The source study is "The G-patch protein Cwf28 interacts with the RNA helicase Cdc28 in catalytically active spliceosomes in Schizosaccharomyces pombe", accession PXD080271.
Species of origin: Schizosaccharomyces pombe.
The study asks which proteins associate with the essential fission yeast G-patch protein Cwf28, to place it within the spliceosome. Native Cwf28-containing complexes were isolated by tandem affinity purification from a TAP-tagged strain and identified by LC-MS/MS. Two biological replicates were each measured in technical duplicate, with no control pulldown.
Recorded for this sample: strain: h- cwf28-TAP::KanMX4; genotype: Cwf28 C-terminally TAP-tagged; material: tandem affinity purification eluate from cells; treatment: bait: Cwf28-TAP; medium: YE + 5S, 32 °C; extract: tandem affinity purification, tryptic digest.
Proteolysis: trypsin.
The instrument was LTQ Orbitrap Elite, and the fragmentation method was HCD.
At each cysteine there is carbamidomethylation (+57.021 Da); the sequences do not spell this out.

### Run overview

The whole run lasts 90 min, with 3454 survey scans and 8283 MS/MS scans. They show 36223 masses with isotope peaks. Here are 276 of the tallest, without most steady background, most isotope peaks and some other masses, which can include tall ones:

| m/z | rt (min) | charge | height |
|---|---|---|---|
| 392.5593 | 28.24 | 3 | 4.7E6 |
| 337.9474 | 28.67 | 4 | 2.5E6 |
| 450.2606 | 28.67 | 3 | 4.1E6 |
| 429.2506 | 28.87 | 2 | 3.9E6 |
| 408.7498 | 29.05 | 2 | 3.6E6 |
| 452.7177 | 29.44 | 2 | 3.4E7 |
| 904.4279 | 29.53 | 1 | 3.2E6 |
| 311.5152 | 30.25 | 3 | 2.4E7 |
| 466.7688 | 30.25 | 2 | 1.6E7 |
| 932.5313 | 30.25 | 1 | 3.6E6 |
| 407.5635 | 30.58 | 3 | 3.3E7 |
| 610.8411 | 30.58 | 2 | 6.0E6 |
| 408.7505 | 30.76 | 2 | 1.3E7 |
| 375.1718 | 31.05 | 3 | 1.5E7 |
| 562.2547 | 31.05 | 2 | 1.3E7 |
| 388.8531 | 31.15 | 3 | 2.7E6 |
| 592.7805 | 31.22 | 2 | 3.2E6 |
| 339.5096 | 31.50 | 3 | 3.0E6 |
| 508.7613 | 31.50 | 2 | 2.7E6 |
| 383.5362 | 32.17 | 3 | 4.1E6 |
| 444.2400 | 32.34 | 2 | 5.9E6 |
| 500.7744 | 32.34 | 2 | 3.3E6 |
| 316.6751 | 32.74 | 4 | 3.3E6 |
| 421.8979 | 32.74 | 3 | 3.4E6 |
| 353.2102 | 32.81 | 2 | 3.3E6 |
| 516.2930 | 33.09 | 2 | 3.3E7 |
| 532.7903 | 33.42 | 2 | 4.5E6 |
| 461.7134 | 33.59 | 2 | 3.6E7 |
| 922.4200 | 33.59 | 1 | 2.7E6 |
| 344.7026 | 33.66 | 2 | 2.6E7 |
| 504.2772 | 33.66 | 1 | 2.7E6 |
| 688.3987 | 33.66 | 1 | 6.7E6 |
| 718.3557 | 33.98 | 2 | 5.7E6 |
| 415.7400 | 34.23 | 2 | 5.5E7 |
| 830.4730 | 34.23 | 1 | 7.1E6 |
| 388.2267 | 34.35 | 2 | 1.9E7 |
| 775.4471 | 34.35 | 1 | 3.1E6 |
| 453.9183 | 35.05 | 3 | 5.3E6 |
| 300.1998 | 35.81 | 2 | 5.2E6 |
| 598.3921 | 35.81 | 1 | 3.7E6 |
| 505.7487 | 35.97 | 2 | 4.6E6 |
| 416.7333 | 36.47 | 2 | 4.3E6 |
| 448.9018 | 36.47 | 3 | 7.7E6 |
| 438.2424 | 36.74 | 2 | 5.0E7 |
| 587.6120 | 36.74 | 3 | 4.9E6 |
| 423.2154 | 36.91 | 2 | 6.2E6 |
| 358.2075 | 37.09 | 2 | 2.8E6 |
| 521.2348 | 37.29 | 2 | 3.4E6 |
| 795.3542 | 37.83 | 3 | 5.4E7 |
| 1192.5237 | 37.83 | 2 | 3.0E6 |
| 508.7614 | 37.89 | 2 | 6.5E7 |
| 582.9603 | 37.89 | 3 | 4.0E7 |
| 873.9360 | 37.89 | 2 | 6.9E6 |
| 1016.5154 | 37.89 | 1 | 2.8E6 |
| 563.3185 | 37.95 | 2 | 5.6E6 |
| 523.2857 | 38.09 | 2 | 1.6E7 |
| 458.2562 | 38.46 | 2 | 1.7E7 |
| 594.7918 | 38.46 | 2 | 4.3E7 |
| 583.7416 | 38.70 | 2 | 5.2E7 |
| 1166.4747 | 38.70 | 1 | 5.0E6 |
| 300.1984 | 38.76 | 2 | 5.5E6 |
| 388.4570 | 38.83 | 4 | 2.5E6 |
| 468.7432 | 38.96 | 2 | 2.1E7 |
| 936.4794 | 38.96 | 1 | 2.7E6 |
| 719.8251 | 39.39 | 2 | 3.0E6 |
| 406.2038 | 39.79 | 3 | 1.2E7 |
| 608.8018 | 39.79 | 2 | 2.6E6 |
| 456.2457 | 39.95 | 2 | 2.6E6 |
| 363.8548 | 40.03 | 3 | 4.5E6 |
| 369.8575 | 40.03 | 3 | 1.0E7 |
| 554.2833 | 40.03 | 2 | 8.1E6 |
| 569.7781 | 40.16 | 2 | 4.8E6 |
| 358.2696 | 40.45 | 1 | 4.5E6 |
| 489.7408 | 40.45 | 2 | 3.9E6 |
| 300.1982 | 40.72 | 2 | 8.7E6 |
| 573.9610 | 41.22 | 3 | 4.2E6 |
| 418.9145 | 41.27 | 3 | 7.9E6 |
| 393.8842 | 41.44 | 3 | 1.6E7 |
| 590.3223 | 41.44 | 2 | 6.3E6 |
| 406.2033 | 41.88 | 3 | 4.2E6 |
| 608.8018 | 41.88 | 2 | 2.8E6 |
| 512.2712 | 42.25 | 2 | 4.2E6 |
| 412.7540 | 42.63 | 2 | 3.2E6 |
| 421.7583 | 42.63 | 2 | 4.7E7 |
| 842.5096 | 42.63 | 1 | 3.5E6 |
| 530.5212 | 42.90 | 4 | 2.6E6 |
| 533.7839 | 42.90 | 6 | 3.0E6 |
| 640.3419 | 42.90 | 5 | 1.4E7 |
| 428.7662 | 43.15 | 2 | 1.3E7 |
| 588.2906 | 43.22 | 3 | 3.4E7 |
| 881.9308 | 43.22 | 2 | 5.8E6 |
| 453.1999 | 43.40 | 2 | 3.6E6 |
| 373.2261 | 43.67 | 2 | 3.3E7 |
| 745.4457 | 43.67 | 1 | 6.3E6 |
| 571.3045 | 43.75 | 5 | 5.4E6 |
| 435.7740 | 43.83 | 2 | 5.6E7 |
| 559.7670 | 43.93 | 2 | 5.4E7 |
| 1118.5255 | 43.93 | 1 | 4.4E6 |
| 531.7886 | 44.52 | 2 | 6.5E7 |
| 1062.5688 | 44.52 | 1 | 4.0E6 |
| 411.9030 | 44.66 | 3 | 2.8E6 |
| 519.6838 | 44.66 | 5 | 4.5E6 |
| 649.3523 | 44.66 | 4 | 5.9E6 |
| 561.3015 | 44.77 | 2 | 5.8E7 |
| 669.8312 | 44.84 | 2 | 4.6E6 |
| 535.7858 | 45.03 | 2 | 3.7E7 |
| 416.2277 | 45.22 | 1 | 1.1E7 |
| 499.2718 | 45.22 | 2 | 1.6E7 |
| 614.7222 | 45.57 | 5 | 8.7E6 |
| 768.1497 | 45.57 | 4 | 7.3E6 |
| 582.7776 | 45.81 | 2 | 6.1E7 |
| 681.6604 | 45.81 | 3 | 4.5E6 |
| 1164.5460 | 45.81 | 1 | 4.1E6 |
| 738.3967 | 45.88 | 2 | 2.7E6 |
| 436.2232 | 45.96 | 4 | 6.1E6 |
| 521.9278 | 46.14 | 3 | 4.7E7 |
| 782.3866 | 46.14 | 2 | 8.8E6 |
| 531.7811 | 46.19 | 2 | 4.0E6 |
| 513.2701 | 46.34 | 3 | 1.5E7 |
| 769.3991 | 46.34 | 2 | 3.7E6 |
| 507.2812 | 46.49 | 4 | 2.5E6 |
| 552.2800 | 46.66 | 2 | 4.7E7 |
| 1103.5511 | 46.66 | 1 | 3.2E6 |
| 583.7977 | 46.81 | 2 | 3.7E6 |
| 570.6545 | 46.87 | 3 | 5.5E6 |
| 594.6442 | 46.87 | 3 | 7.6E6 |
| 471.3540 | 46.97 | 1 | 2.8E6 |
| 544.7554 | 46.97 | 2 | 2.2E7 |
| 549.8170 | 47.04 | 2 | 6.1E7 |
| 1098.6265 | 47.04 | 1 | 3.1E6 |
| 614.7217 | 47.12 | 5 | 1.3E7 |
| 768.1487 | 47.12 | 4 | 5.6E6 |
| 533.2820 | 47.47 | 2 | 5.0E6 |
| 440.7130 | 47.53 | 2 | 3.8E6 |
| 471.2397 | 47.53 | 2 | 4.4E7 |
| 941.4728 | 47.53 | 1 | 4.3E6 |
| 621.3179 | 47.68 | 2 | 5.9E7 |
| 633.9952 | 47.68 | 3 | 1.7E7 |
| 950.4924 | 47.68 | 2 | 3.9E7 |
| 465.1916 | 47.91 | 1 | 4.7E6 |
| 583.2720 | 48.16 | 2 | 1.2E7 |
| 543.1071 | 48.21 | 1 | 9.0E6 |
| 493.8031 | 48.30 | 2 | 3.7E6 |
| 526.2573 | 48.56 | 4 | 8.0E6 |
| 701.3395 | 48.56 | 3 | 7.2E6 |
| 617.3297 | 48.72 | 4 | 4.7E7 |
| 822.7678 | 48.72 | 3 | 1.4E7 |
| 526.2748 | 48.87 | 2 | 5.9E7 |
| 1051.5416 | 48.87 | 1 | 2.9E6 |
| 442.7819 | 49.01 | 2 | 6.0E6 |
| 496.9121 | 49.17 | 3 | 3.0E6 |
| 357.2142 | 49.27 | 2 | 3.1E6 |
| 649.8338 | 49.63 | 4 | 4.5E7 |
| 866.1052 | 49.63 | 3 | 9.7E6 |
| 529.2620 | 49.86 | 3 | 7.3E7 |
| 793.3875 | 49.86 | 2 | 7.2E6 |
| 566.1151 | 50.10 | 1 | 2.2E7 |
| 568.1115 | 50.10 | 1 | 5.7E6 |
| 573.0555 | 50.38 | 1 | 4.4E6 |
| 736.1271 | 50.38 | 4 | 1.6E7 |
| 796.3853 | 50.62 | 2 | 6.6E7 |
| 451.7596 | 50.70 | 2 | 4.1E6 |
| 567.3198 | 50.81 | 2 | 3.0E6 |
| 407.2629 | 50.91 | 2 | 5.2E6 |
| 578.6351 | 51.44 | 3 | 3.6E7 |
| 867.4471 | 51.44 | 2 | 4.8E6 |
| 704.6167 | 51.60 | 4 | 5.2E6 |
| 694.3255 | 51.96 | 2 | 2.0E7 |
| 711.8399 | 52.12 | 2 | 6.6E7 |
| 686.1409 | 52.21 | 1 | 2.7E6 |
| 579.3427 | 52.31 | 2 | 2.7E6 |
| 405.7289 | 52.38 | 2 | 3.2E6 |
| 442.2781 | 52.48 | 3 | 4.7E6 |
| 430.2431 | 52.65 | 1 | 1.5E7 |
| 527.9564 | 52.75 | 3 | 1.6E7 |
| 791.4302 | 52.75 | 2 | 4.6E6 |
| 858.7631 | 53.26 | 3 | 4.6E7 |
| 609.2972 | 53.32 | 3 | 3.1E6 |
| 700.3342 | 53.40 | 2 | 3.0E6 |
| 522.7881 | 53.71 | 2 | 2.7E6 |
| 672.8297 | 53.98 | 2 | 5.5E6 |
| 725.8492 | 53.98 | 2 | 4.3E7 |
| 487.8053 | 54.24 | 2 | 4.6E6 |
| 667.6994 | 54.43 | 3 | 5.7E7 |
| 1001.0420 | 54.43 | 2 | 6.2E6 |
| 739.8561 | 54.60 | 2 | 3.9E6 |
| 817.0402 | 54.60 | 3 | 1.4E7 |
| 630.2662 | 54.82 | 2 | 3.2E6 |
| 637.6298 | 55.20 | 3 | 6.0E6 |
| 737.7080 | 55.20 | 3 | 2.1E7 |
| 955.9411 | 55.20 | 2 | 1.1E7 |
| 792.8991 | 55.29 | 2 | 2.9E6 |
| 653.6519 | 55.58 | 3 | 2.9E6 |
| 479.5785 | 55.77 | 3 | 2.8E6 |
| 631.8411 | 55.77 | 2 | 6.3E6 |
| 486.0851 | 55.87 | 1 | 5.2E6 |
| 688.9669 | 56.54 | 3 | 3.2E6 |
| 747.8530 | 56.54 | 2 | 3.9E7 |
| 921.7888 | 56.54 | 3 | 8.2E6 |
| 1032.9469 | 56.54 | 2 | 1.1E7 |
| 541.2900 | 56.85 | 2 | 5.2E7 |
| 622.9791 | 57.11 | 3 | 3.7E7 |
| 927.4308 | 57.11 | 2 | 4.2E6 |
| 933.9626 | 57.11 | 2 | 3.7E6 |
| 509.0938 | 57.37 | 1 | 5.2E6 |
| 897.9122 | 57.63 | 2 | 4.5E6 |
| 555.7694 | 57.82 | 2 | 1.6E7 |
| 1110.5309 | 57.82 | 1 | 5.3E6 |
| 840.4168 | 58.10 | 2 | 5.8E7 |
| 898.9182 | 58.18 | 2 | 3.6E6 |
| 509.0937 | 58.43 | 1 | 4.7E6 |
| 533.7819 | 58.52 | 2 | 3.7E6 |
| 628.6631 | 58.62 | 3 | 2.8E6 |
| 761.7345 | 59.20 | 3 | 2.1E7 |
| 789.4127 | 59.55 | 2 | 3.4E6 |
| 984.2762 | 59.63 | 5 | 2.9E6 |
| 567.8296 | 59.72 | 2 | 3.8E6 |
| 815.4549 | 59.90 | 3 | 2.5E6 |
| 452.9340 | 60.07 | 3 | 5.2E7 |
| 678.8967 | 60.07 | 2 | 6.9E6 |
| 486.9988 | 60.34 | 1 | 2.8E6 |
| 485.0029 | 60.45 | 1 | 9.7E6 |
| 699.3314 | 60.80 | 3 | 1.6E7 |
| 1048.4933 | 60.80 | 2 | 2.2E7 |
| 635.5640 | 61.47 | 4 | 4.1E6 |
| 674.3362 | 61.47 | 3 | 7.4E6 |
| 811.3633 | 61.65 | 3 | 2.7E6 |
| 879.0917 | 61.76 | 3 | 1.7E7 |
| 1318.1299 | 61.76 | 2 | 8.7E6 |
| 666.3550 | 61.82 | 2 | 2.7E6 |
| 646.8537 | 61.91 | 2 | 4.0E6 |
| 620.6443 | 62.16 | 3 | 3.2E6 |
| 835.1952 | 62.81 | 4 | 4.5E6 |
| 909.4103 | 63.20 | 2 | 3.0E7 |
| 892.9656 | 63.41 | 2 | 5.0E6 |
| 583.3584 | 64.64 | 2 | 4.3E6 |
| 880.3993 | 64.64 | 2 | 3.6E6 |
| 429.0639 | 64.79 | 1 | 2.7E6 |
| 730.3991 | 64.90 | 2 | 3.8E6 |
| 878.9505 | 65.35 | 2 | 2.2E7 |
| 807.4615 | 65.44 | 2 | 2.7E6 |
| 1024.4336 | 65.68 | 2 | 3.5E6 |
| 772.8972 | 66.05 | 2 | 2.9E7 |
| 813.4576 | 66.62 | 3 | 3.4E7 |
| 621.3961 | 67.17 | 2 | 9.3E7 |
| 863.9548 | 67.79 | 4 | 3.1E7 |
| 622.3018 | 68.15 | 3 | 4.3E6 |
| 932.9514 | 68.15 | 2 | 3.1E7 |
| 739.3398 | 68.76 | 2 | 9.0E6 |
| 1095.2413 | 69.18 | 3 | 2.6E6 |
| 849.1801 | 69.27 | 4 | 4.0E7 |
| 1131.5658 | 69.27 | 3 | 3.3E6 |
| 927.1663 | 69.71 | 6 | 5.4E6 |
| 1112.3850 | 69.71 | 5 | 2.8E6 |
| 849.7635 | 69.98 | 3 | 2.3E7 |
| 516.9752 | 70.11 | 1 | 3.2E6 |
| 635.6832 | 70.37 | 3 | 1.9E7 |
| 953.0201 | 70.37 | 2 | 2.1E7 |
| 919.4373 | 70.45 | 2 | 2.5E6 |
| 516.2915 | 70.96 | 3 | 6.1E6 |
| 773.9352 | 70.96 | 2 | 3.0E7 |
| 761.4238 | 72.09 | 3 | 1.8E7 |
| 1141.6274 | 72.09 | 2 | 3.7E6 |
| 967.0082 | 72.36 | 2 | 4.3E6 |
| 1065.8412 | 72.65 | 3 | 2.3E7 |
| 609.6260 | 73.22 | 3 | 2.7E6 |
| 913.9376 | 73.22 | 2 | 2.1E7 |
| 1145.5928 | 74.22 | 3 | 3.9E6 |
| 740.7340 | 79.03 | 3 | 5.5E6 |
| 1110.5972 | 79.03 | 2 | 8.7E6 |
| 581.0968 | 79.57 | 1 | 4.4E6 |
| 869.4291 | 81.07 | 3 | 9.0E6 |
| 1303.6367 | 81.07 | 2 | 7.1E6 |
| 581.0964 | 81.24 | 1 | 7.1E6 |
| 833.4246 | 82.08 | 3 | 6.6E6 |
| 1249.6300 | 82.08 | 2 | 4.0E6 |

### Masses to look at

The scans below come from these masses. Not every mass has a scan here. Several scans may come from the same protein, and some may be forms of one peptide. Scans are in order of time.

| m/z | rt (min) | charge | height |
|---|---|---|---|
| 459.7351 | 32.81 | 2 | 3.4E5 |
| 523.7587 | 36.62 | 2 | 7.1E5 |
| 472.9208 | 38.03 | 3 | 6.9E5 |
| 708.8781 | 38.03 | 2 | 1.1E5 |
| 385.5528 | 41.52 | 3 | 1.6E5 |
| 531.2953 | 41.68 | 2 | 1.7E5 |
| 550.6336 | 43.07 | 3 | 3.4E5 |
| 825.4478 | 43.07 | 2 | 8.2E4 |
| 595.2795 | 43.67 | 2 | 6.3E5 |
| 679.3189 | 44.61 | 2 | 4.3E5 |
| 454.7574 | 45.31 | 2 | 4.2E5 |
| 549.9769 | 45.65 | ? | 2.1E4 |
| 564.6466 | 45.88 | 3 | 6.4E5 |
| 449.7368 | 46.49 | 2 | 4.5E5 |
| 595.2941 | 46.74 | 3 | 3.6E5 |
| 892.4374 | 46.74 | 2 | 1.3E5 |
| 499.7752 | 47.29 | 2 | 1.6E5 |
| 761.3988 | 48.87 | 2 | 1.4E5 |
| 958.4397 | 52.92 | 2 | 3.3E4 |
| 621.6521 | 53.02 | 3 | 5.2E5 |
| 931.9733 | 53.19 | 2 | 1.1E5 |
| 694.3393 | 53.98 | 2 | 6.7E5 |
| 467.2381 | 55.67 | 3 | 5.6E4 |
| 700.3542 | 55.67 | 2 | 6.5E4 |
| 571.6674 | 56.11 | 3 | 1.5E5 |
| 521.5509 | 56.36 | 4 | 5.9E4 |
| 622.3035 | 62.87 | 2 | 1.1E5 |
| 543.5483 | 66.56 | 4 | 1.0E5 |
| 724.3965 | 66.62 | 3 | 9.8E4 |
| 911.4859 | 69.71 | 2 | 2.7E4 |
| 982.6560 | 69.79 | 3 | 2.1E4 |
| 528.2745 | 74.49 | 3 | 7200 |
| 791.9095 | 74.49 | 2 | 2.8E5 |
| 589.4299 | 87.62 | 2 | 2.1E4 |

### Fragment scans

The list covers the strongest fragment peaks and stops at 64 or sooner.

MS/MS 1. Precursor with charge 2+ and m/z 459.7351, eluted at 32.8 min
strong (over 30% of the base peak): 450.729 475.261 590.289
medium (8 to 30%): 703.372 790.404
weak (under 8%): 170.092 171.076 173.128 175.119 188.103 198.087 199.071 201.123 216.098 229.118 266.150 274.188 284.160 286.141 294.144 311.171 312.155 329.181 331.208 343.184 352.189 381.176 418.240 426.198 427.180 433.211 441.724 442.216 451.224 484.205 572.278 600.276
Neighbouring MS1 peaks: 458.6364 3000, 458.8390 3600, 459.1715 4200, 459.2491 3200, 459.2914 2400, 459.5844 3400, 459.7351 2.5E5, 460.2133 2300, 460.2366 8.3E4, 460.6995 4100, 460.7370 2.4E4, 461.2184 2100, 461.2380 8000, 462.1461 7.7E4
Top candidate: QSLDGSGVR [confident, 99%]
Matched peaks: 175.119 y1, 274.188 y2, 331.208 y3, 418.240 y4, 475.261 y5, 590.289 y6, 703.372 y7, 352.189 y7++, 790.404 y8, 216.098 b2, 329.181 b3, 572.278 y6-H2O, 343.184 y7-H2O++, 198.087 b2-H2O, 199.071 b2-NH3, 311.171 b3-H2O, 312.155 b3-NH3, 426.198 b4-H2O, 427.180 b4-NH3, 484.205 b5-NH3, 188.103 a2, 450.729 p-H2O++, 451.224 p-NH3++, 173.128 SL-CO internal, 201.123 SL internal, 229.118 LD internal, 286.141 LDG internal

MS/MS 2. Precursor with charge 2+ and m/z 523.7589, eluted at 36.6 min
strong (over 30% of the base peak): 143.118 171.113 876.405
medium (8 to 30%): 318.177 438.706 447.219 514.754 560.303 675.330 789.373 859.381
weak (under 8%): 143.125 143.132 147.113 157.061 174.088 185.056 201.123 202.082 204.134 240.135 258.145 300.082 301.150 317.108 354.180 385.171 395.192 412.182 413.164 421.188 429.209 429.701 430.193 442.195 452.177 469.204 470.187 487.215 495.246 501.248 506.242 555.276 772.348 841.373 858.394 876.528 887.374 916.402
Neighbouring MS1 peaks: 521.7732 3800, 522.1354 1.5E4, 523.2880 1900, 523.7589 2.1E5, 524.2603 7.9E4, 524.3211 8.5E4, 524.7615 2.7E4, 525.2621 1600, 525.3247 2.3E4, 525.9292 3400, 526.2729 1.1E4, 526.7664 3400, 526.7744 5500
Top candidate: GISNDIENGK [confident, 99%]
Matched peaks: 147.113 y1, 204.134 y2, 318.177 y3, 447.219 y4, 560.303 y5, 675.330 y6, 789.373 y7, 395.192 y7++, 876.405 y8, 438.706 y8++, 495.246 y9++, 171.113 b2, 258.145 b3, 487.215 b5, 301.150 y3-NH3, 429.209 y4-H2O, 430.193 y4-NH3, 772.348 y7-NH3, 858.394 y8-H2O, 859.381 y8-NH3, 429.701 y8-H2O++, 240.135 b3-H2O, 354.180 b4-H2O, 469.204 b5-H2O, 470.187 b5-NH3, 143.118 a2, 514.754 p-H2O++, 174.088 SN-CO internal, 201.123 IS internal, 202.082 SN internal, 317.108 SND internal

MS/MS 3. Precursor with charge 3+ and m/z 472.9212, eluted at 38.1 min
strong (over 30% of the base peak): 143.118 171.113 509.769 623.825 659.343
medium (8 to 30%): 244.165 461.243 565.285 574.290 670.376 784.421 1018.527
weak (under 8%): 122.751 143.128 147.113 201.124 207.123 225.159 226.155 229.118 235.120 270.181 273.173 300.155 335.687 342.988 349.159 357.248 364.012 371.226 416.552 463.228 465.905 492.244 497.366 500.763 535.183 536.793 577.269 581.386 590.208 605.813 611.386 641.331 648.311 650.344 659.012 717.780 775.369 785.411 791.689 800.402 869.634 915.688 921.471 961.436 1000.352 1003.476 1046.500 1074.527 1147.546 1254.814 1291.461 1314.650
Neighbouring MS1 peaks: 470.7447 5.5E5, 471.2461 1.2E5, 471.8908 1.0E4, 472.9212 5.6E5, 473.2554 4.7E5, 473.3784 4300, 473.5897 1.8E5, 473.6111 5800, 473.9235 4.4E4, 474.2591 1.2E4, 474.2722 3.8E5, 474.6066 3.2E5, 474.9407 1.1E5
Top candidate: VAVEPHNPSELPK [confident, 99%]
Matched peaks: 147.113 y1, 244.165 y2, 357.248 y3, 670.376 y6, 784.421 y7, 921.471 y8, 461.243 y8++, 1018.527 y9, 509.769 y9++, 574.290 y10++, 623.825 y11++, 659.343 y12++, 171.113 b2, 270.181 b3, 226.155 y2-H2O, 500.763 y9-H2O++, 565.285 y10-H2O++, 143.118 a2, 201.124 VE-CO internal, 207.123 PH-CO internal, 229.118 VE internal, 235.120 PH internal, 300.155 AVE internal, 349.159 PHN internal, 463.228 VEPH internal

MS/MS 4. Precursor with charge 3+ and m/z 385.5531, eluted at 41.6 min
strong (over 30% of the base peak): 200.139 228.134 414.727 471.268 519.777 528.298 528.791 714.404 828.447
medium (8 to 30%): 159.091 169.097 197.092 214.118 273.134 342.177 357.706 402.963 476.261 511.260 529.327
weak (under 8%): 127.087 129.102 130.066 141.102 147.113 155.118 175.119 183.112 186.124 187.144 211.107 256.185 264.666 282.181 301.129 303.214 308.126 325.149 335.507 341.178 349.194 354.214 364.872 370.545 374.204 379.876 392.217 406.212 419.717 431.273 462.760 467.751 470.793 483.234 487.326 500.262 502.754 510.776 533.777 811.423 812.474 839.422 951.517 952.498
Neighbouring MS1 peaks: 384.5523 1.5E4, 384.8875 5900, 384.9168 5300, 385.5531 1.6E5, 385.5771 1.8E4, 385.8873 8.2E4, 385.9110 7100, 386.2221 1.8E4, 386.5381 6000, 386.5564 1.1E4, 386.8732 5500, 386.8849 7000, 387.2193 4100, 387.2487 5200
Top candidate: VNINWPQKR [confident, 99%]
Matched peaks: 175.119 y1, 303.214 y2, 431.273 y3, 264.666 y4++, 714.404 y5, 357.706 y5++, 828.447 y6, 414.727 y6++, 471.268 y7++, 214.118 b2, 349.194 y5-NH3++, 811.423 y6-NH3, 406.212 y6-NH3++, 462.760 y7-NH3++, 519.777 y8-NH3++, 197.092 b2-NH3, 186.124 a2, 379.876 p-NH3+++, 200.139 NI-CO internal, 228.134 NI internal, 273.134 NW-CO internal, 301.129 NW internal, 342.177 NIN internal, 354.214 PQK internal, 159.091 imm. W

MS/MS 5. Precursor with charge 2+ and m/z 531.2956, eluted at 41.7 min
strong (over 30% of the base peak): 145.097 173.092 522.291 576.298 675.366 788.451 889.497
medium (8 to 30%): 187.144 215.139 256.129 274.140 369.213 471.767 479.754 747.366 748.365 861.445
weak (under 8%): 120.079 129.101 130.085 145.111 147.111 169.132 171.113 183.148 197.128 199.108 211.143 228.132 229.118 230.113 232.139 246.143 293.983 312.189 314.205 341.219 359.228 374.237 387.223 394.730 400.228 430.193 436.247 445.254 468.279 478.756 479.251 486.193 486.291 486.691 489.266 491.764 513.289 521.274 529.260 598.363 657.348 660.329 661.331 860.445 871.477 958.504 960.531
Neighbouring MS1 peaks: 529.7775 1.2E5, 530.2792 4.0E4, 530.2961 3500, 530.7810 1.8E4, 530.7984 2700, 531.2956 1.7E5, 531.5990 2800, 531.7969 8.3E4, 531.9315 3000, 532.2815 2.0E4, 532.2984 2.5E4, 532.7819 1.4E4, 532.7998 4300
Top candidate: TATIVSDNLK [confident, 99%]
Matched peaks: 147.111 y1, 374.237 y3, 489.266 y4, 576.298 y5, 675.366 y6, 788.451 y7, 394.730 y7++, 889.497 y8, 445.254 y8++, 960.531 y9, 173.092 b2, 274.140 b3, 387.223 b4, 486.291 b5, 129.101 y1-H2O, 130.085 y1-NH3, 436.247 y8-H2O++, 471.767 y9-H2O++, 256.129 b3-H2O, 369.213 b4-H2O, 468.279 b5-H2O, 145.097 a2, 246.143 a3, 359.228 a4, 522.291 p-H2O++, 187.144 TI-CO internal, 197.128 TI-H2O internal, 215.139 TI internal, 228.132 NL internal, 314.205 TIV internal, 430.193 SDNL internal
Probably mixed in: TPISGELEGR (2+), giving 199.108 b2, 232.139 y2, 312.189 b3, 660.329 y6, 747.366 y7, 860.445 y8

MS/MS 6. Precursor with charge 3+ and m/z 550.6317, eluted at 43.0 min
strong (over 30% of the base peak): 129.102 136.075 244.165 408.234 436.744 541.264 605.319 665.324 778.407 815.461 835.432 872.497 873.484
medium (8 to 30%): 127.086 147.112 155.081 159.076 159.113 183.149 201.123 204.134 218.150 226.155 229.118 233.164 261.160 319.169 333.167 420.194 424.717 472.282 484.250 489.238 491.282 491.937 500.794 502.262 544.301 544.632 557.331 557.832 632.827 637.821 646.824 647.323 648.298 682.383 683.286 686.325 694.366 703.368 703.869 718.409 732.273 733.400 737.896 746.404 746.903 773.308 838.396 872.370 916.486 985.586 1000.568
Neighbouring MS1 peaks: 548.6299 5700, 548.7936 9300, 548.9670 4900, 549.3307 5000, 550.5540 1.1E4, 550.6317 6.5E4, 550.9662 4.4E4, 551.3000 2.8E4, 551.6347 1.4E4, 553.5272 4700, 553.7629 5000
Top candidate: KASQSYIGPINSSIGK [confident, 99%]
Matched peaks: 147.112 y1, 204.134 y2, 159.113 y3++, 491.282 y5, 605.319 y6, 718.409 y7, 815.461 y8, 408.234 y8++, 436.744 y9++, 502.262 b5, 665.324 b6, 333.167 b6++, 778.407 b7, 835.432 b8, 129.102 y1-H2O, 484.250 b5-H2O, 648.298 b6-NH3, 544.632 p-H2O+++, 127.086 GP-CO internal, 155.081 GP internal, 159.076 AS internal, 201.123 SI internal, 136.075 imm. Y

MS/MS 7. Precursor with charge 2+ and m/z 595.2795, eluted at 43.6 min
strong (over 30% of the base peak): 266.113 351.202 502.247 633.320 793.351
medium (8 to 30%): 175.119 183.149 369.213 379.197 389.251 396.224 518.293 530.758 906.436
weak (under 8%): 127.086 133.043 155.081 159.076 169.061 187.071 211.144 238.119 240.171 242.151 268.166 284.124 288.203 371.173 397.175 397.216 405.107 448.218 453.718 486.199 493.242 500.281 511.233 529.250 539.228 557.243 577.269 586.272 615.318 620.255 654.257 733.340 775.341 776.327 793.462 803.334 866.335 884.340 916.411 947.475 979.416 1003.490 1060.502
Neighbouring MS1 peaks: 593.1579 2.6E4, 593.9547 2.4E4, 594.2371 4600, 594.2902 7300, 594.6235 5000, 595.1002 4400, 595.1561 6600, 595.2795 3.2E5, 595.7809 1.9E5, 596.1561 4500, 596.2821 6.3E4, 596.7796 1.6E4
Top candidate: EGPLCDETIR [confident, 99%]
Matched peaks: 175.119 y1, 288.203 y2, 389.251 y3, 518.293 y4, 633.320 y5, 793.351 y6, 397.175 y6++, 906.436 y7, 453.718 y7++, 1003.490 y8, 502.247 y8++, 1060.502 y9, 530.758 y9++, 187.071 b2, 284.124 b3, 557.243 b5, 500.281 y4-H2O, 775.341 y6-H2O, 776.327 y6-NH3, 493.242 y8-H2O++, 169.061 b2-H2O, 266.113 b3-H2O, 379.197 b4-H2O, 539.228 b5-H2O, 654.257 b6-H2O, 884.340 b8-H2O, 159.076 a2, 586.272 p-H2O++, 127.086 GP-CO internal, 155.081 GP internal, 183.149 PL-CO internal, 211.144 PL internal, 268.166 GPL internal, 371.173 PLC internal, 405.107 CDE internal, 486.199 PLCD internal, 133.043 imm. C(cam)

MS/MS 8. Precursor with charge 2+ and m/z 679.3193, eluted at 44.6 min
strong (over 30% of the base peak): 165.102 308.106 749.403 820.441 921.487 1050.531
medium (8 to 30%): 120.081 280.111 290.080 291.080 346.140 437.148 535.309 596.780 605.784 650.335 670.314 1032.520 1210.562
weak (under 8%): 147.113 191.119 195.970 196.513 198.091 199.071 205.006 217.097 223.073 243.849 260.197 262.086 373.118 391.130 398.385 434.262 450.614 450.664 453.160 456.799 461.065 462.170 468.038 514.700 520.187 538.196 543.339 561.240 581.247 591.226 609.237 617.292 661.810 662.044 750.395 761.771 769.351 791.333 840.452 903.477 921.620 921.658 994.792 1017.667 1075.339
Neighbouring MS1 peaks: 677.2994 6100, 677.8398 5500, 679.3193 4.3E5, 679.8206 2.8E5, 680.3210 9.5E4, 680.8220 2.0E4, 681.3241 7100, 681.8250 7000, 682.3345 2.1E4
Top candidate: FCETAVDTSSIK [confident, 99%]
Matched peaks: 147.113 y1, 260.197 y2, 434.262 y4, 535.309 y5, 650.335 y6, 749.403 y7, 820.441 y8, 921.487 y9, 1050.531 y10, 1210.562 y11, 605.784 y11++, 308.106 b2, 437.148 b3, 538.196 b4, 609.237 b5, 903.477 y9-H2O, 1032.520 y10-H2O, 596.780 y11-H2O++, 520.187 b4-H2O, 591.226 b5-H2O, 280.111 a2, 670.314 p-H2O++, 262.086 CE-CO internal, 290.080 CE internal, 373.118 CET-H2O internal, 391.130 CET internal, 120.081 imm. F

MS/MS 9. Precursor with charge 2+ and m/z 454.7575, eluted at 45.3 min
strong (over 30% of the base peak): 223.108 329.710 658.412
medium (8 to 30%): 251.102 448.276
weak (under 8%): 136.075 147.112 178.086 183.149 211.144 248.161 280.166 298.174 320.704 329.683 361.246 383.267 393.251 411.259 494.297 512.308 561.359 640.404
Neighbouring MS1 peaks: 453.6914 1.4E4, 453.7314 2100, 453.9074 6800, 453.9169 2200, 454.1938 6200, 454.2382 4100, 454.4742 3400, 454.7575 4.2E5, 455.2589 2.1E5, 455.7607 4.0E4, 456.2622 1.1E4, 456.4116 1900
Top candidate: SYPLSITK [confident, 99%]
Matched peaks: 147.112 y1, 248.161 y2, 361.246 y3, 448.276 y4, 561.359 y5, 658.412 y6, 329.710 y6++, 251.102 b2, 640.404 y6-H2O, 320.704 y6-H2O++, 223.108 a2, 183.149 PL-CO internal, 211.144 PL internal, 280.166 PLS-H2O internal, 298.174 PLS internal, 411.259 PLSI internal, 512.308 PLSIT internal, 136.075 imm. Y

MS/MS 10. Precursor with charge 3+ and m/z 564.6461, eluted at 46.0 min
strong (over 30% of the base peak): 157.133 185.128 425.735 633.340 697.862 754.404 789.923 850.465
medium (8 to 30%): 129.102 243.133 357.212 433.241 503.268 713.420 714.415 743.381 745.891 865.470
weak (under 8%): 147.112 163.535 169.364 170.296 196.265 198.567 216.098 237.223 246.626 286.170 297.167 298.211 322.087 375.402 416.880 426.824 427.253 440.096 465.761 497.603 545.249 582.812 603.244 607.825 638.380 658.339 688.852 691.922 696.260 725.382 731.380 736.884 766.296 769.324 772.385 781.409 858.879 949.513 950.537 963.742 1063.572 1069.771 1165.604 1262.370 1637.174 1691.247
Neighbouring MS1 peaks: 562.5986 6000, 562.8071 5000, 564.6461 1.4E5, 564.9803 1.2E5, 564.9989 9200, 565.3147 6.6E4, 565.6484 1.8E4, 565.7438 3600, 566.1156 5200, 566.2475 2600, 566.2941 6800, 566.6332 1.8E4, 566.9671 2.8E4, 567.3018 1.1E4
Top candidate: IAIETTNVPDTVYKK [confident, 99%]
Matched peaks: 147.112 y1, 638.380 y5, 850.465 y7, 425.735 y7++, 1063.572 y9, 582.812 y10++, 633.340 y11++, 697.862 y12++, 754.404 y13++, 503.268 y13+++, 789.923 y14++, 185.128 b2, 298.211 b3, 427.253 b4, 743.381 b7, 129.102 y1-H2O, 688.852 y12-H2O++, 745.891 y13-NH3++, 781.409 y14-NH3++, 725.382 b7-H2O, 157.133 a2, 216.098 TN internal, 243.133 IE internal

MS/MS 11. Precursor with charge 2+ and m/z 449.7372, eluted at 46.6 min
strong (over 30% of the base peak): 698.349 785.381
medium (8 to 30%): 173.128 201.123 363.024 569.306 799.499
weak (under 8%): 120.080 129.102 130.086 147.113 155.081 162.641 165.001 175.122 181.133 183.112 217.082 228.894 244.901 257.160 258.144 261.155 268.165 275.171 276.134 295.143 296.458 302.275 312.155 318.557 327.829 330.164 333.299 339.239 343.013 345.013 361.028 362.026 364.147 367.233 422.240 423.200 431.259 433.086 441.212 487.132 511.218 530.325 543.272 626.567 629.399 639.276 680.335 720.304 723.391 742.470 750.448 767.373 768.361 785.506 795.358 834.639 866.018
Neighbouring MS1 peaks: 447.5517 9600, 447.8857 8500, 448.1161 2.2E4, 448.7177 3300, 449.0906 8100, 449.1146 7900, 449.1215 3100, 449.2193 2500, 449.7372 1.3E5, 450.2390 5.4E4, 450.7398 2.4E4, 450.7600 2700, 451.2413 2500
Top candidate: ISEFFQK [confident, 99%]
Matched peaks: 147.113 y1, 275.171 y2, 422.240 y3, 569.306 y4, 698.349 y5, 785.381 y6, 201.123 b2, 330.164 b3, 129.102 y1-H2O, 130.086 y1-NH3, 257.160 y2-H2O, 258.144 y2-NH3, 680.335 y5-H2O, 767.373 y6-H2O, 768.361 y6-NH3, 183.112 b2-H2O, 312.155 b3-H2O, 173.128 a2, 217.082 SE internal, 276.134 FQ internal, 295.143 FF internal, 364.147 SEF internal, 423.200 FFQ internal, 511.218 SEFF internal, 120.080 imm. F

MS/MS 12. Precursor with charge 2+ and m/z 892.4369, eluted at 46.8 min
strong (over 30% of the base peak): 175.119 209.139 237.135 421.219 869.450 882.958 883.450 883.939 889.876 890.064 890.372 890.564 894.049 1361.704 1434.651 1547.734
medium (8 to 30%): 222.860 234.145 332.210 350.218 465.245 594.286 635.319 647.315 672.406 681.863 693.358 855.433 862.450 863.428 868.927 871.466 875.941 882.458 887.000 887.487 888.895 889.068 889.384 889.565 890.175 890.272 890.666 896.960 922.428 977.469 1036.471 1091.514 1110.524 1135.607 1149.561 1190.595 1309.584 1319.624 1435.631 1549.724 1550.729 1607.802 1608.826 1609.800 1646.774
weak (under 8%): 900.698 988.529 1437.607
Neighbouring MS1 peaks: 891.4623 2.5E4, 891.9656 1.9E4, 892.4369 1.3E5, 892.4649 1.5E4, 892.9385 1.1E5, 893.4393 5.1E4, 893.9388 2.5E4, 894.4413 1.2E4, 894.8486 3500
Top candidate: HVIDEVNDNICQISK [confident, 99%]
Matched peaks: 234.145 y2, 635.319 y5, 862.450 y7, 977.469 y8, 1091.514 y9, 1190.595 y10, 1319.624 y11, 1434.651 y12, 1547.734 y13, 237.135 b2, 350.218 b3, 465.245 b4, 594.286 b5, 693.358 b6, 922.428 b8, 1036.471 b9, 1149.561 b10, 1309.584 b11, 1550.729 b13, 332.210 b3-H2O, 209.139 a2

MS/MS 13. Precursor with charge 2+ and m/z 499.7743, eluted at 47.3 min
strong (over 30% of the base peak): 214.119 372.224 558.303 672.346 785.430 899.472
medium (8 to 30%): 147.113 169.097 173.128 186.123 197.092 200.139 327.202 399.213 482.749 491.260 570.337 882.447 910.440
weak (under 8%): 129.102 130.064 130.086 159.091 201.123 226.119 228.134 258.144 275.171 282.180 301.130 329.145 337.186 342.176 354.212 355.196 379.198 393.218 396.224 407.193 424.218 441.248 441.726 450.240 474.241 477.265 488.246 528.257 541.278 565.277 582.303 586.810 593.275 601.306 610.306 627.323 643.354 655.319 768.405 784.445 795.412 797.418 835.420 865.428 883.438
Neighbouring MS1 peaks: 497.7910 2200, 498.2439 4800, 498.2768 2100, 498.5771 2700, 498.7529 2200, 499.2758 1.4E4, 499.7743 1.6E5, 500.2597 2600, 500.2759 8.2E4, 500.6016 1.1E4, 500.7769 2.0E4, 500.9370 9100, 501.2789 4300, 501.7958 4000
Relative to scan 4, this peptide measures about 156.10 Da lighter. Shared peaks include that scan's b2. Moved by the same mass, divided by the ion's charge: scan 4's y2 to 147.113 (y1 here), y3 to 275.171 (y2 here), y5 to 558.303 (y4 here), y6 to 672.346 (y5 here), y7++ to 393.218 (y6++ here).
Top candidate: VNINWPQK [confident, 99%]
Matched peaks: 147.113 y1, 275.171 y2, 372.224 y3, 558.303 y4, 672.346 y5, 785.430 y6, 393.218 y6++, 899.472 y7, 450.240 y7++, 214.119 b2, 327.202 b3, 441.248 b4, 627.323 b5, 129.102 y1-H2O, 130.086 y1-NH3, 258.144 y2-NH3, 354.212 y3-H2O, 355.196 y3-NH3, 541.278 y4-NH3, 655.319 y5-NH3, 768.405 y6-NH3, 882.447 y7-NH3, 441.726 y7-NH3++, 197.092 b2-NH3, 424.218 b4-NH3, 186.123 a2, 491.260 p-NH3++, 200.139 NI-CO internal, 226.119 PQ internal, 228.134 NI internal, 301.130 NW internal, 342.176 NIN internal, 528.257 NINW internal, 159.091 imm. W

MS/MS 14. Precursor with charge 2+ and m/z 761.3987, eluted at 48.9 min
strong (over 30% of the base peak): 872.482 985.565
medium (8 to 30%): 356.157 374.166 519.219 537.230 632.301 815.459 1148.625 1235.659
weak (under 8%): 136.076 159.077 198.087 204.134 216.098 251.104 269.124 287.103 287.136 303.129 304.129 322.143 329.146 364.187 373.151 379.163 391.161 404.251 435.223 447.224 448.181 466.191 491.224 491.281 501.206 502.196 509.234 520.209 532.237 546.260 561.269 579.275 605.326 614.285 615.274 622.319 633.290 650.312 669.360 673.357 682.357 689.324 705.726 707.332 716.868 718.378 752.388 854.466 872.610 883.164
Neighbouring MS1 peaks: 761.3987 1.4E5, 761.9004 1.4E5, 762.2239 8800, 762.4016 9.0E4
Against scan 6, this peptide measures about 128.09 Da lighter. Shared peaks include that scan's y2, y5, y6 and y8. Moved by the same mass: scan 6's b5 to 374.166 (b4 here), b6 to 537.230 (b5 here), b7 to 650.312 (b6 here), b8 to 707.332 (b7 here).
Top candidate: ASQSYIGPINSSIGK [confident, 99%]
Matched peaks: 204.134 y2, 404.251 y4, 491.281 y5, 605.326 y6, 815.459 y8, 872.482 y9, 985.565 y10, 1148.625 y11, 1235.659 y12, 682.357 y13++, 159.077 b2, 287.136 b3, 374.166 b4, 537.230 b5, 650.312 b6, 707.332 b7, 854.466 y9-H2O, 673.357 y13-H2O++, 716.868 y14-H2O++, 269.124 b3-H2O, 356.157 b4-H2O, 519.219 b5-H2O, 520.209 b5-NH3, 632.301 b6-H2O, 633.290 b6-NH3, 689.324 b7-H2O, 509.234 a5, 622.319 a6, 752.388 p-H2O++, 198.087 SQ-H2O internal, 216.098 SQ internal, 251.104 SY internal, 303.129 SQS internal, 364.187 SYI internal, 379.163 QSY internal, 466.191 SQSY internal, 136.076 imm. Y

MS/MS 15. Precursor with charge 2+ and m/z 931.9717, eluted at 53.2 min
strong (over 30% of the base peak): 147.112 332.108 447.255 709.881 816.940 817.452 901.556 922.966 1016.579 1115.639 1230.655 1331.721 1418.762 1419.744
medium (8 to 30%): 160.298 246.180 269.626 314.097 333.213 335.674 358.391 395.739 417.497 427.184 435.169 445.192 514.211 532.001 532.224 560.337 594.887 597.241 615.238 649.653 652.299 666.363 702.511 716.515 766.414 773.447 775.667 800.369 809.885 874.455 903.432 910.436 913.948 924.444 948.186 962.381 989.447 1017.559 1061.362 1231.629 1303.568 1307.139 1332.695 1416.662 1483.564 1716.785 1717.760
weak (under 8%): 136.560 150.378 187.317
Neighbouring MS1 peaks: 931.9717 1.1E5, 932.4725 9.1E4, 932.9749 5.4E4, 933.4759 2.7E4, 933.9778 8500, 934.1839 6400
Top candidate: DDTLSTDVDKNVLNSVK [confident, 99%]
Matched peaks: 147.112 y1, 246.180 y2, 333.213 y3, 447.255 y4, 560.337 y5, 773.447 y7, 901.556 y8, 1016.579 y9, 1115.639 y10, 1230.655 y11, 1331.721 y12, 666.363 y12++, 1418.762 y13, 709.881 y13++, 766.414 y14++, 816.940 y15++, 874.455 y16++, 332.108 b3, 445.192 b4, 532.224 b5, 962.381 b9, 652.299 b12++, 1416.662 b13, 314.097 b3-H2O, 427.184 b4-H2O, 514.211 b5-H2O, 800.369 b15-H2O++, 922.966 p-H2O++

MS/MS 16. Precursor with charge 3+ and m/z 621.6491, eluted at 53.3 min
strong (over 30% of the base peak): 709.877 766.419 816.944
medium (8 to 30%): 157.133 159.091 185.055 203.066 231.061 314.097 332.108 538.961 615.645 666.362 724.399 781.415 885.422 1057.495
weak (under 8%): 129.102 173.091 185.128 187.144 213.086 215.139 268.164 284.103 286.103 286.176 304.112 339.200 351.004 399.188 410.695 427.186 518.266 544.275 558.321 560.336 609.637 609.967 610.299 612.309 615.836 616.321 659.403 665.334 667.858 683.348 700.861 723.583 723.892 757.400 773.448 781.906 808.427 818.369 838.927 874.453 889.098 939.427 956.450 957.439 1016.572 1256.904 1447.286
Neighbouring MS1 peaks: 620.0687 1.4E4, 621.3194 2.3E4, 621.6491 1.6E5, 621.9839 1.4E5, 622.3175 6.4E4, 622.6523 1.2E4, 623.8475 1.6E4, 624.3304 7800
The same neutral mass as scan 15, in a different charge state and at about the same time. Recurring here: scan 15's y5, y7, y9, y12++, y13++, y14++, y15++ and y16++.
Top candidate: DDTLSTDVDKNVLNSVK [confident, 99%]
Matched peaks: 560.336 y5, 659.403 y6, 773.448 y7, 1016.572 y9, 558.321 y10++, 615.836 y11++, 666.362 y12++, 709.877 y13++, 766.419 y14++, 816.944 y15++, 874.453 y16++, 231.061 b2, 332.108 b3, 129.102 y1-H2O, 808.427 y15-NH3++, 314.097 b3-H2O, 427.186 b4-H2O, 203.066 a2, 304.112 a3, 615.645 p-H2O+++, 187.144 TL-CO internal, 215.139 TL internal

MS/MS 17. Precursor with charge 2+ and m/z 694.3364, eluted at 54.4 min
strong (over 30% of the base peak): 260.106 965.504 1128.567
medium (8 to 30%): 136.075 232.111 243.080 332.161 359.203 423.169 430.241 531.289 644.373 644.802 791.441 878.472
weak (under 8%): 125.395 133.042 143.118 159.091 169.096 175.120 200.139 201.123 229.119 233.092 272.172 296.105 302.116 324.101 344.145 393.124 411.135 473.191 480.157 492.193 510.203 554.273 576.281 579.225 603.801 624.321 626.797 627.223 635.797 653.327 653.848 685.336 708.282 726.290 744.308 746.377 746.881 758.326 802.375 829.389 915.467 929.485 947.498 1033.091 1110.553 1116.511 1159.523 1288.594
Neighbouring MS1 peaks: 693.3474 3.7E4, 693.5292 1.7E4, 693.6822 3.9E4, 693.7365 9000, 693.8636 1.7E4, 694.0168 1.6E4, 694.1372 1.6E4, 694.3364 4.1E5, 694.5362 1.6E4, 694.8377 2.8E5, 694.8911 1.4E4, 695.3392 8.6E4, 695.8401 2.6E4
Top candidate: VCYSSFLTASPR [confident, 99%]
Matched peaks: 175.120 y1, 272.172 y2, 359.203 y3, 430.241 y4, 531.289 y5, 644.373 y6, 791.441 y7, 878.472 y8, 965.504 y9, 1128.567 y10, 1288.594 y11, 644.802 y11++, 260.106 b2, 423.169 b3, 510.203 b4, 744.308 b6, 1116.511 b10, 947.498 y9-H2O, 1110.553 y10-H2O, 635.797 y11-H2O++, 492.193 b4-H2O, 579.225 b5-H2O, 726.290 b6-H2O, 232.111 a2, 685.336 p-H2O++, 296.105 CY-CO internal, 324.101 CY internal, 393.124 CYS-H2O internal, 411.135 CYS internal, 133.042 imm. C(cam), 136.075 imm. Y

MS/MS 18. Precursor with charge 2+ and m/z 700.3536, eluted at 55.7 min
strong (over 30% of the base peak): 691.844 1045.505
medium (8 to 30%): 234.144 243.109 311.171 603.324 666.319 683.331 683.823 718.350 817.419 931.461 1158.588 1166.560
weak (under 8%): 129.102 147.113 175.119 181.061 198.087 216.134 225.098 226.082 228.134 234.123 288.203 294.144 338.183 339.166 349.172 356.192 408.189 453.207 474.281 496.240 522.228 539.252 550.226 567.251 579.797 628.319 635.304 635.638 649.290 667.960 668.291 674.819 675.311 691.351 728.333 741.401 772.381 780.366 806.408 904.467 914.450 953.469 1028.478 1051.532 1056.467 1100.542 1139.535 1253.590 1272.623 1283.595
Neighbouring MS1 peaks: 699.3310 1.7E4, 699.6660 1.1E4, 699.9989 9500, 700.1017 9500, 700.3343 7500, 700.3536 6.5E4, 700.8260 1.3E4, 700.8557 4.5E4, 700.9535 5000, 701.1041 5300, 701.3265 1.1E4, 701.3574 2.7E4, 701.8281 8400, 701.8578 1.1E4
Top candidate: RLWGDIYFDSK [confident, 99%]
Matched peaks: 147.113 y1, 234.144 y2, 349.172 y3, 496.240 y4, 772.381 y6, 628.319 b5, 741.401 b6, 904.467 b7, 1051.532 b8, 1166.560 b9, 1253.590 b10, 129.102 y1-H2O, 216.134 y2-H2O, 691.351 p-H2O++, 691.844 p-NH3++, 539.252 DIYF internal
Probably mixed in: QNINNVDEWLR (2+), giving 175.119 y1, 243.109 b2, 288.203 y2, 356.192 b3, 474.281 y3, 603.324 y4, 718.350 y5, 817.419 y6, 931.461 y7, 1045.505 y8, 1158.588 y9, 1272.623 y10

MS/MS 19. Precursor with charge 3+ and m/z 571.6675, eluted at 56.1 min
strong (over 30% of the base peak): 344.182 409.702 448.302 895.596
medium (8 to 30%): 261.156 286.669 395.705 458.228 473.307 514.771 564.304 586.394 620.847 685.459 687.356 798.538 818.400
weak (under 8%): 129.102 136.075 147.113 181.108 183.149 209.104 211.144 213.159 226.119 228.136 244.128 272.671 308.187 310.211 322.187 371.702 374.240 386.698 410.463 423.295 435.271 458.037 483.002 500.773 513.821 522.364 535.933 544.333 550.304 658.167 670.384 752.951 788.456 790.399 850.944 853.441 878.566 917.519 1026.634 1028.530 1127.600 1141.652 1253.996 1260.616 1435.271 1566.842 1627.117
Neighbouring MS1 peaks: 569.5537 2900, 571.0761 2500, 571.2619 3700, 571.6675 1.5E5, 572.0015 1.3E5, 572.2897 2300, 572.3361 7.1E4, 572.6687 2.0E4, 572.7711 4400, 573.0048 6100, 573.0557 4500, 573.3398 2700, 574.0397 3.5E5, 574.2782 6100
Top candidate: HAILHDMPIVLVLNK [confident, 99%]
Matched peaks: 147.113 y1, 261.156 y2, 374.240 y3, 473.307 y4, 586.394 y5, 685.459 y6, 798.538 y7, 895.596 y8, 448.302 y8++, 1026.634 y9, 513.821 y9++, 1141.652 y10, 752.951 y13++, 209.104 b2, 322.187 b3, 435.271 b4, 286.669 b5++, 687.356 b6, 344.182 b6++, 818.400 b7, 409.702 b7++, 458.228 b8++, 1028.530 b9, 514.771 b9++, 1127.600 b10, 564.304 b10++, 620.847 b11++, 670.384 b12++, 129.102 y1-H2O, 244.128 y2-NH3, 878.566 y8-NH3, 181.108 a2, 790.399 a7, 183.149 PI-CO internal, 211.144 PI internal, 213.159 IV internal, 228.136 LN internal, 310.211 PIV internal, 423.295 PIVL internal, 522.364 PIVLV internal

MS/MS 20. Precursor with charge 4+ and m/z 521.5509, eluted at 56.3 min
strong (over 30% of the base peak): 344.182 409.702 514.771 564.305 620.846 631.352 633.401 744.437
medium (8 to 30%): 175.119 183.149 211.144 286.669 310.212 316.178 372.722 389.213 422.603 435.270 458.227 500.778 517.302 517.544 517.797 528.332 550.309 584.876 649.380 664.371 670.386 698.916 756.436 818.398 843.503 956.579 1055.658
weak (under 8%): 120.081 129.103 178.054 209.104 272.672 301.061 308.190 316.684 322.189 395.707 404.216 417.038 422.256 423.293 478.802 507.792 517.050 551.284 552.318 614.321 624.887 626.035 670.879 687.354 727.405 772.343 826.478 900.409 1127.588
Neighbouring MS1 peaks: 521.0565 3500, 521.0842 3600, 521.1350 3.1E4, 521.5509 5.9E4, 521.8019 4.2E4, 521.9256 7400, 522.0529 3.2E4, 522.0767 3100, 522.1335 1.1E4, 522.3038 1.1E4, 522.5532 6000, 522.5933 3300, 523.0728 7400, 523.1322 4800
Relative to scan 19, the neutral mass is about 370.19 Da heavier. Shared peaks include scan 19's b6++, b7, b7++, b8++, b9++, b10++, b11++ and b12++. Shifted by that mass: that scan's y2 to 631.352 (y5 here), y3 to 744.437 (y6 here), y4 to 843.503 (y7 here), y5 to 956.579 (y8 here), y6 to 1055.658 (y9 here).
Top candidate: HAILHDMPIVLVLNKVDR [confident, 99%]
Matched peaks: 175.119 y1, 389.213 y3, 631.352 y5, 316.178 y5++, 744.437 y6, 372.722 y6++, 843.503 y7, 422.256 y7++, 956.579 y8, 478.802 y8++, 1055.658 y9, 528.332 y9++, 584.876 y10++, 633.401 y11++, 422.603 y11+++, 698.916 y12++, 756.436 y13++, 550.309 y14+++, 649.380 y17+++, 209.104 b2, 322.189 b3, 435.270 b4, 286.669 b5++, 687.354 b6, 344.182 b6++, 818.398 b7, 409.702 b7++, 458.227 b8++, 514.771 b9++, 564.305 b10++, 620.846 b11++, 670.386 b12++, 614.321 y5-NH3, 727.405 y6-NH3, 826.478 y7-NH3, 624.887 y11-NH3++, 517.050 p-H2O++++, 183.149 PI-CO internal, 211.144 PI internal, 310.212 PIV internal, 423.293 PIVL internal

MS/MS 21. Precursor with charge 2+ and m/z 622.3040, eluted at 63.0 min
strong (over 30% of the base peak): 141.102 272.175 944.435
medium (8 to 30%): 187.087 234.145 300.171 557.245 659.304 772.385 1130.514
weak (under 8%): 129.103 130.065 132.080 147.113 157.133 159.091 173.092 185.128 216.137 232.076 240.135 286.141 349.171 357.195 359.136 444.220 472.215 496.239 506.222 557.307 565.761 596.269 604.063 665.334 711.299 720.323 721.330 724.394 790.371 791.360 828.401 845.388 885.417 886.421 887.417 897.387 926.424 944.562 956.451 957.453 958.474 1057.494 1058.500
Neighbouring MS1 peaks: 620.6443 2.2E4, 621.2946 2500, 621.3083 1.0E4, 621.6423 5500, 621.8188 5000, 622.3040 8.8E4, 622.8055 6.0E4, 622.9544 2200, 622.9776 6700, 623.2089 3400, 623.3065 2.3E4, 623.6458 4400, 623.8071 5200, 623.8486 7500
Compared with scan 18, the neutral mass is about 156.10 Da lighter. The peaks in common include scan 18's y1, y2, y3, y4 and y6. Shifted by that mass: that scan's b5 to 472.215 (b4 here).
Top candidate: LWGDIYFDSK [confident, 99%]
Matched peaks: 147.113 y1, 234.145 y2, 349.171 y3, 496.239 y4, 659.304 y5, 772.385 y6, 887.417 y7, 944.435 y8, 1130.514 y9, 565.761 y9++, 300.171 b2, 357.195 b3, 472.215 b4, 129.103 y1-H2O, 216.137 y2-H2O, 926.424 y8-H2O, 557.245 y9-NH3++, 272.175 a2, 444.220 a4, 286.141 GDI internal, 359.136 WGD internal, 159.091 imm. W

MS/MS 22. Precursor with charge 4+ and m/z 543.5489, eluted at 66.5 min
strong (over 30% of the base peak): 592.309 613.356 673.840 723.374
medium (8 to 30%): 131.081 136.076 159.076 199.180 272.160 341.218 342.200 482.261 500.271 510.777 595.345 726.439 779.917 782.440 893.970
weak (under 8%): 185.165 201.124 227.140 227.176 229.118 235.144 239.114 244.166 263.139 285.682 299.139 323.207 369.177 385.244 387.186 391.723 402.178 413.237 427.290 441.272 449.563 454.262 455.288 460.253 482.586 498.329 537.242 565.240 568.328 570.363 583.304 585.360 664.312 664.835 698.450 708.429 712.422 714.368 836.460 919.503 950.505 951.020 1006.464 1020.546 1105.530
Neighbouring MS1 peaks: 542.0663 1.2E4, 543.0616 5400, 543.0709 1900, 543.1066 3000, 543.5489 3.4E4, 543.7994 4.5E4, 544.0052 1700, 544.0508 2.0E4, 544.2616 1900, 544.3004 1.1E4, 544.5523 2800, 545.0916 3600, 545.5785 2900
Top candidate: SALLDLLVYYTHPDTKPPK [confident, 99%]
Matched peaks: 244.166 y2, 341.218 y3, 570.363 y5, 285.682 y5++, 782.440 y7, 391.723 y7++, 919.503 y8, 460.253 y8++, 1020.546 y9, 510.777 y9++, 592.309 y10++, 673.840 y11++, 449.563 y11+++, 723.374 y12++, 482.586 y12+++, 779.917 y13++, 836.460 y14++, 893.970 y15++, 950.505 y16++, 159.076 b2, 272.160 b3, 385.244 b4, 500.271 b5, 613.356 b6, 726.439 b7, 227.140 y2-NH3, 323.207 y3-H2O, 583.304 y10-H2O++, 664.835 y11-H2O++, 714.368 y12-H2O++, 482.261 b5-H2O, 595.345 b6-H2O, 708.429 b7-H2O, 131.081 a2, 585.360 a6, 199.180 LL-CO internal, 201.124 LD-CO internal, 227.176 LL internal, 229.118 LD internal, 235.144 VY-CO internal, 239.114 TH internal, 263.139 VY internal, 342.200 LLD internal, 402.178 YTH internal, 413.237 ALLD internal, 441.272 DLLV internal, 455.288 LLDL internal, 565.240 YYTH internal, 136.076 imm. Y

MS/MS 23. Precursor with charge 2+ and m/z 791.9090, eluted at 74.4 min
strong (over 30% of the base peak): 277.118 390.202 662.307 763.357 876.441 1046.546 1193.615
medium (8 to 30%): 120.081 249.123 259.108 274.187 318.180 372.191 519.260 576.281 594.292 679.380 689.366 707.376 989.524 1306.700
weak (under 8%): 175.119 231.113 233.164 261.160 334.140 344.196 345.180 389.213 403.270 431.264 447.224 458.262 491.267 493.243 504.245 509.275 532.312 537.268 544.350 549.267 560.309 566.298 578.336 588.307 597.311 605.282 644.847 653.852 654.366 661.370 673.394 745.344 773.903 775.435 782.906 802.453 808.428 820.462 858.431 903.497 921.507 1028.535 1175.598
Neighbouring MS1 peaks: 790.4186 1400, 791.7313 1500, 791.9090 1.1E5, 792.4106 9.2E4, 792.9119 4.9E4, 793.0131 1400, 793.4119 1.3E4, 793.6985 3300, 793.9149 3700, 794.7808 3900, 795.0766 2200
Top candidate: EFLFGLLTGTDDVR [confident, 99%]
Matched peaks: 175.119 y1, 274.187 y2, 389.213 y3, 504.245 y4, 662.307 y6, 763.357 y7, 876.441 y8, 989.524 y9, 1046.546 y10, 1193.615 y11, 597.311 y11++, 1306.700 y12, 653.852 y12++, 277.118 b2, 390.202 b3, 537.268 b4, 594.292 b5, 707.376 b6, 820.462 b7, 921.507 b8, 745.344 y7-H2O, 858.431 y8-H2O, 1028.535 y10-H2O, 1175.598 y11-H2O, 588.307 y11-H2O++, 644.847 y12-H2O++, 259.108 b2-H2O, 372.191 b3-H2O, 519.260 b4-H2O, 576.281 b5-H2O, 689.366 b6-H2O, 802.453 b7-H2O, 903.497 b8-H2O, 249.123 a2, 509.275 a4, 566.298 a5, 679.380 a6, 782.906 p-H2O++, 233.164 FL-CO internal, 261.160 FL internal, 318.180 LFG internal, 431.264 LFGL internal, 120.081 imm. F

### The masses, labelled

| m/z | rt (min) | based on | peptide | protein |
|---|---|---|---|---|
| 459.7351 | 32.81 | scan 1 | QSLDGSGVR | cwf10 |
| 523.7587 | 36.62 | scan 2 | GISNDIENGK | cwf10 |
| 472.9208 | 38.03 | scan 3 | VAVEPHNPSELPK | cwf10 |
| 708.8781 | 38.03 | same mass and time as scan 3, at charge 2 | VAVEPHNPSELPK | cwf10 |
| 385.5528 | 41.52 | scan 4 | VNINWPQKR | cwf10 |
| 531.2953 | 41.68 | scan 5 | TATIVSDNLK | cwf10 |
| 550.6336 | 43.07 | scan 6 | KASQSYIGPINSSIGK | cwf10 |
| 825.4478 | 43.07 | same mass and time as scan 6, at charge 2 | KASQSYIGPINSSIGK | cwf10 |
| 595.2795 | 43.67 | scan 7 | EGPLCDETIR | cwf10 |
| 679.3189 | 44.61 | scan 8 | FCETAVDTSSIK | cwf10 |
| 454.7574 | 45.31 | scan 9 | SYPLSITK | cwf10 |
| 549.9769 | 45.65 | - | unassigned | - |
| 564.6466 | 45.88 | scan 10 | IAIETTNVPDTVYKK | cwf10 |
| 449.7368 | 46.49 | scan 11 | ISEFFQK | cwf10 |
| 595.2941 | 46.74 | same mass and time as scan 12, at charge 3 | HVIDEVNDNICQISK | cwf10 |
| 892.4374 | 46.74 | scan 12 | HVIDEVNDNICQISK | cwf10 |
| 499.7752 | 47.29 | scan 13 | VNINWPQK | cwf10 |
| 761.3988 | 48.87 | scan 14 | ASQSYIGPINSSIGK | cwf10 |
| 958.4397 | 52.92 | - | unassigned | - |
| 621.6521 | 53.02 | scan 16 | DDTLSTDVDKNVLNSVK | cwf10 |
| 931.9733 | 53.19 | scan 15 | DDTLSTDVDKNVLNSVK | cwf10 |
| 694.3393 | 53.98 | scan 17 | VCYSSFLTASPR | cwf10 |
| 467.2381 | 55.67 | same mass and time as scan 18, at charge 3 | RLWGDIYFDSK | cwf10 |
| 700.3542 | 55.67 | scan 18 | RLWGDIYFDSK | cwf10 |
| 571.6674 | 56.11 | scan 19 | HAILHDMPIVLVLNK | cwf10 |
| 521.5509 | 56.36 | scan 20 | HAILHDMPIVLVLNKVDR | cwf10 |
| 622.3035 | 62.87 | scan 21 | LWGDIYFDSK | cwf10 |
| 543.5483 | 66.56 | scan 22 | SALLDLLVYYTHPDTKPPK | cwf10 |
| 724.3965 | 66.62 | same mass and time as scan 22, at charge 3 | SALLDLLVYYTHPDTKPPK | cwf10 |
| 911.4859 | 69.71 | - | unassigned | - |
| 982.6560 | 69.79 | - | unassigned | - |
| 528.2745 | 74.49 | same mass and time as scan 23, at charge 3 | EFLFGLLTGTDDVR | cwf10 |
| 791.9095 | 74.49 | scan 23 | EFLFGLLTGTDDVR | cwf10 |
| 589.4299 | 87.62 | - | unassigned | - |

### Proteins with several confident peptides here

- Scans 1, 2, 3, 4, 5, 6, 7, 8, 9, 10, 11, 12, 13, 14, 15, 16, 17, 18, 19, 20, 21, 22 and 23: 22 peptides of Pre-mRNA-splicing factor cwf10 (cwf10, O94316). These scans cover residues 114-142, 155-173, 257-274, 292-306, 354-364, 371-379, 460-475, 576-585, 604-616, 627-634, 676-687, 709-734, 761-777, 790-799 and 829-840 of its 984 residues.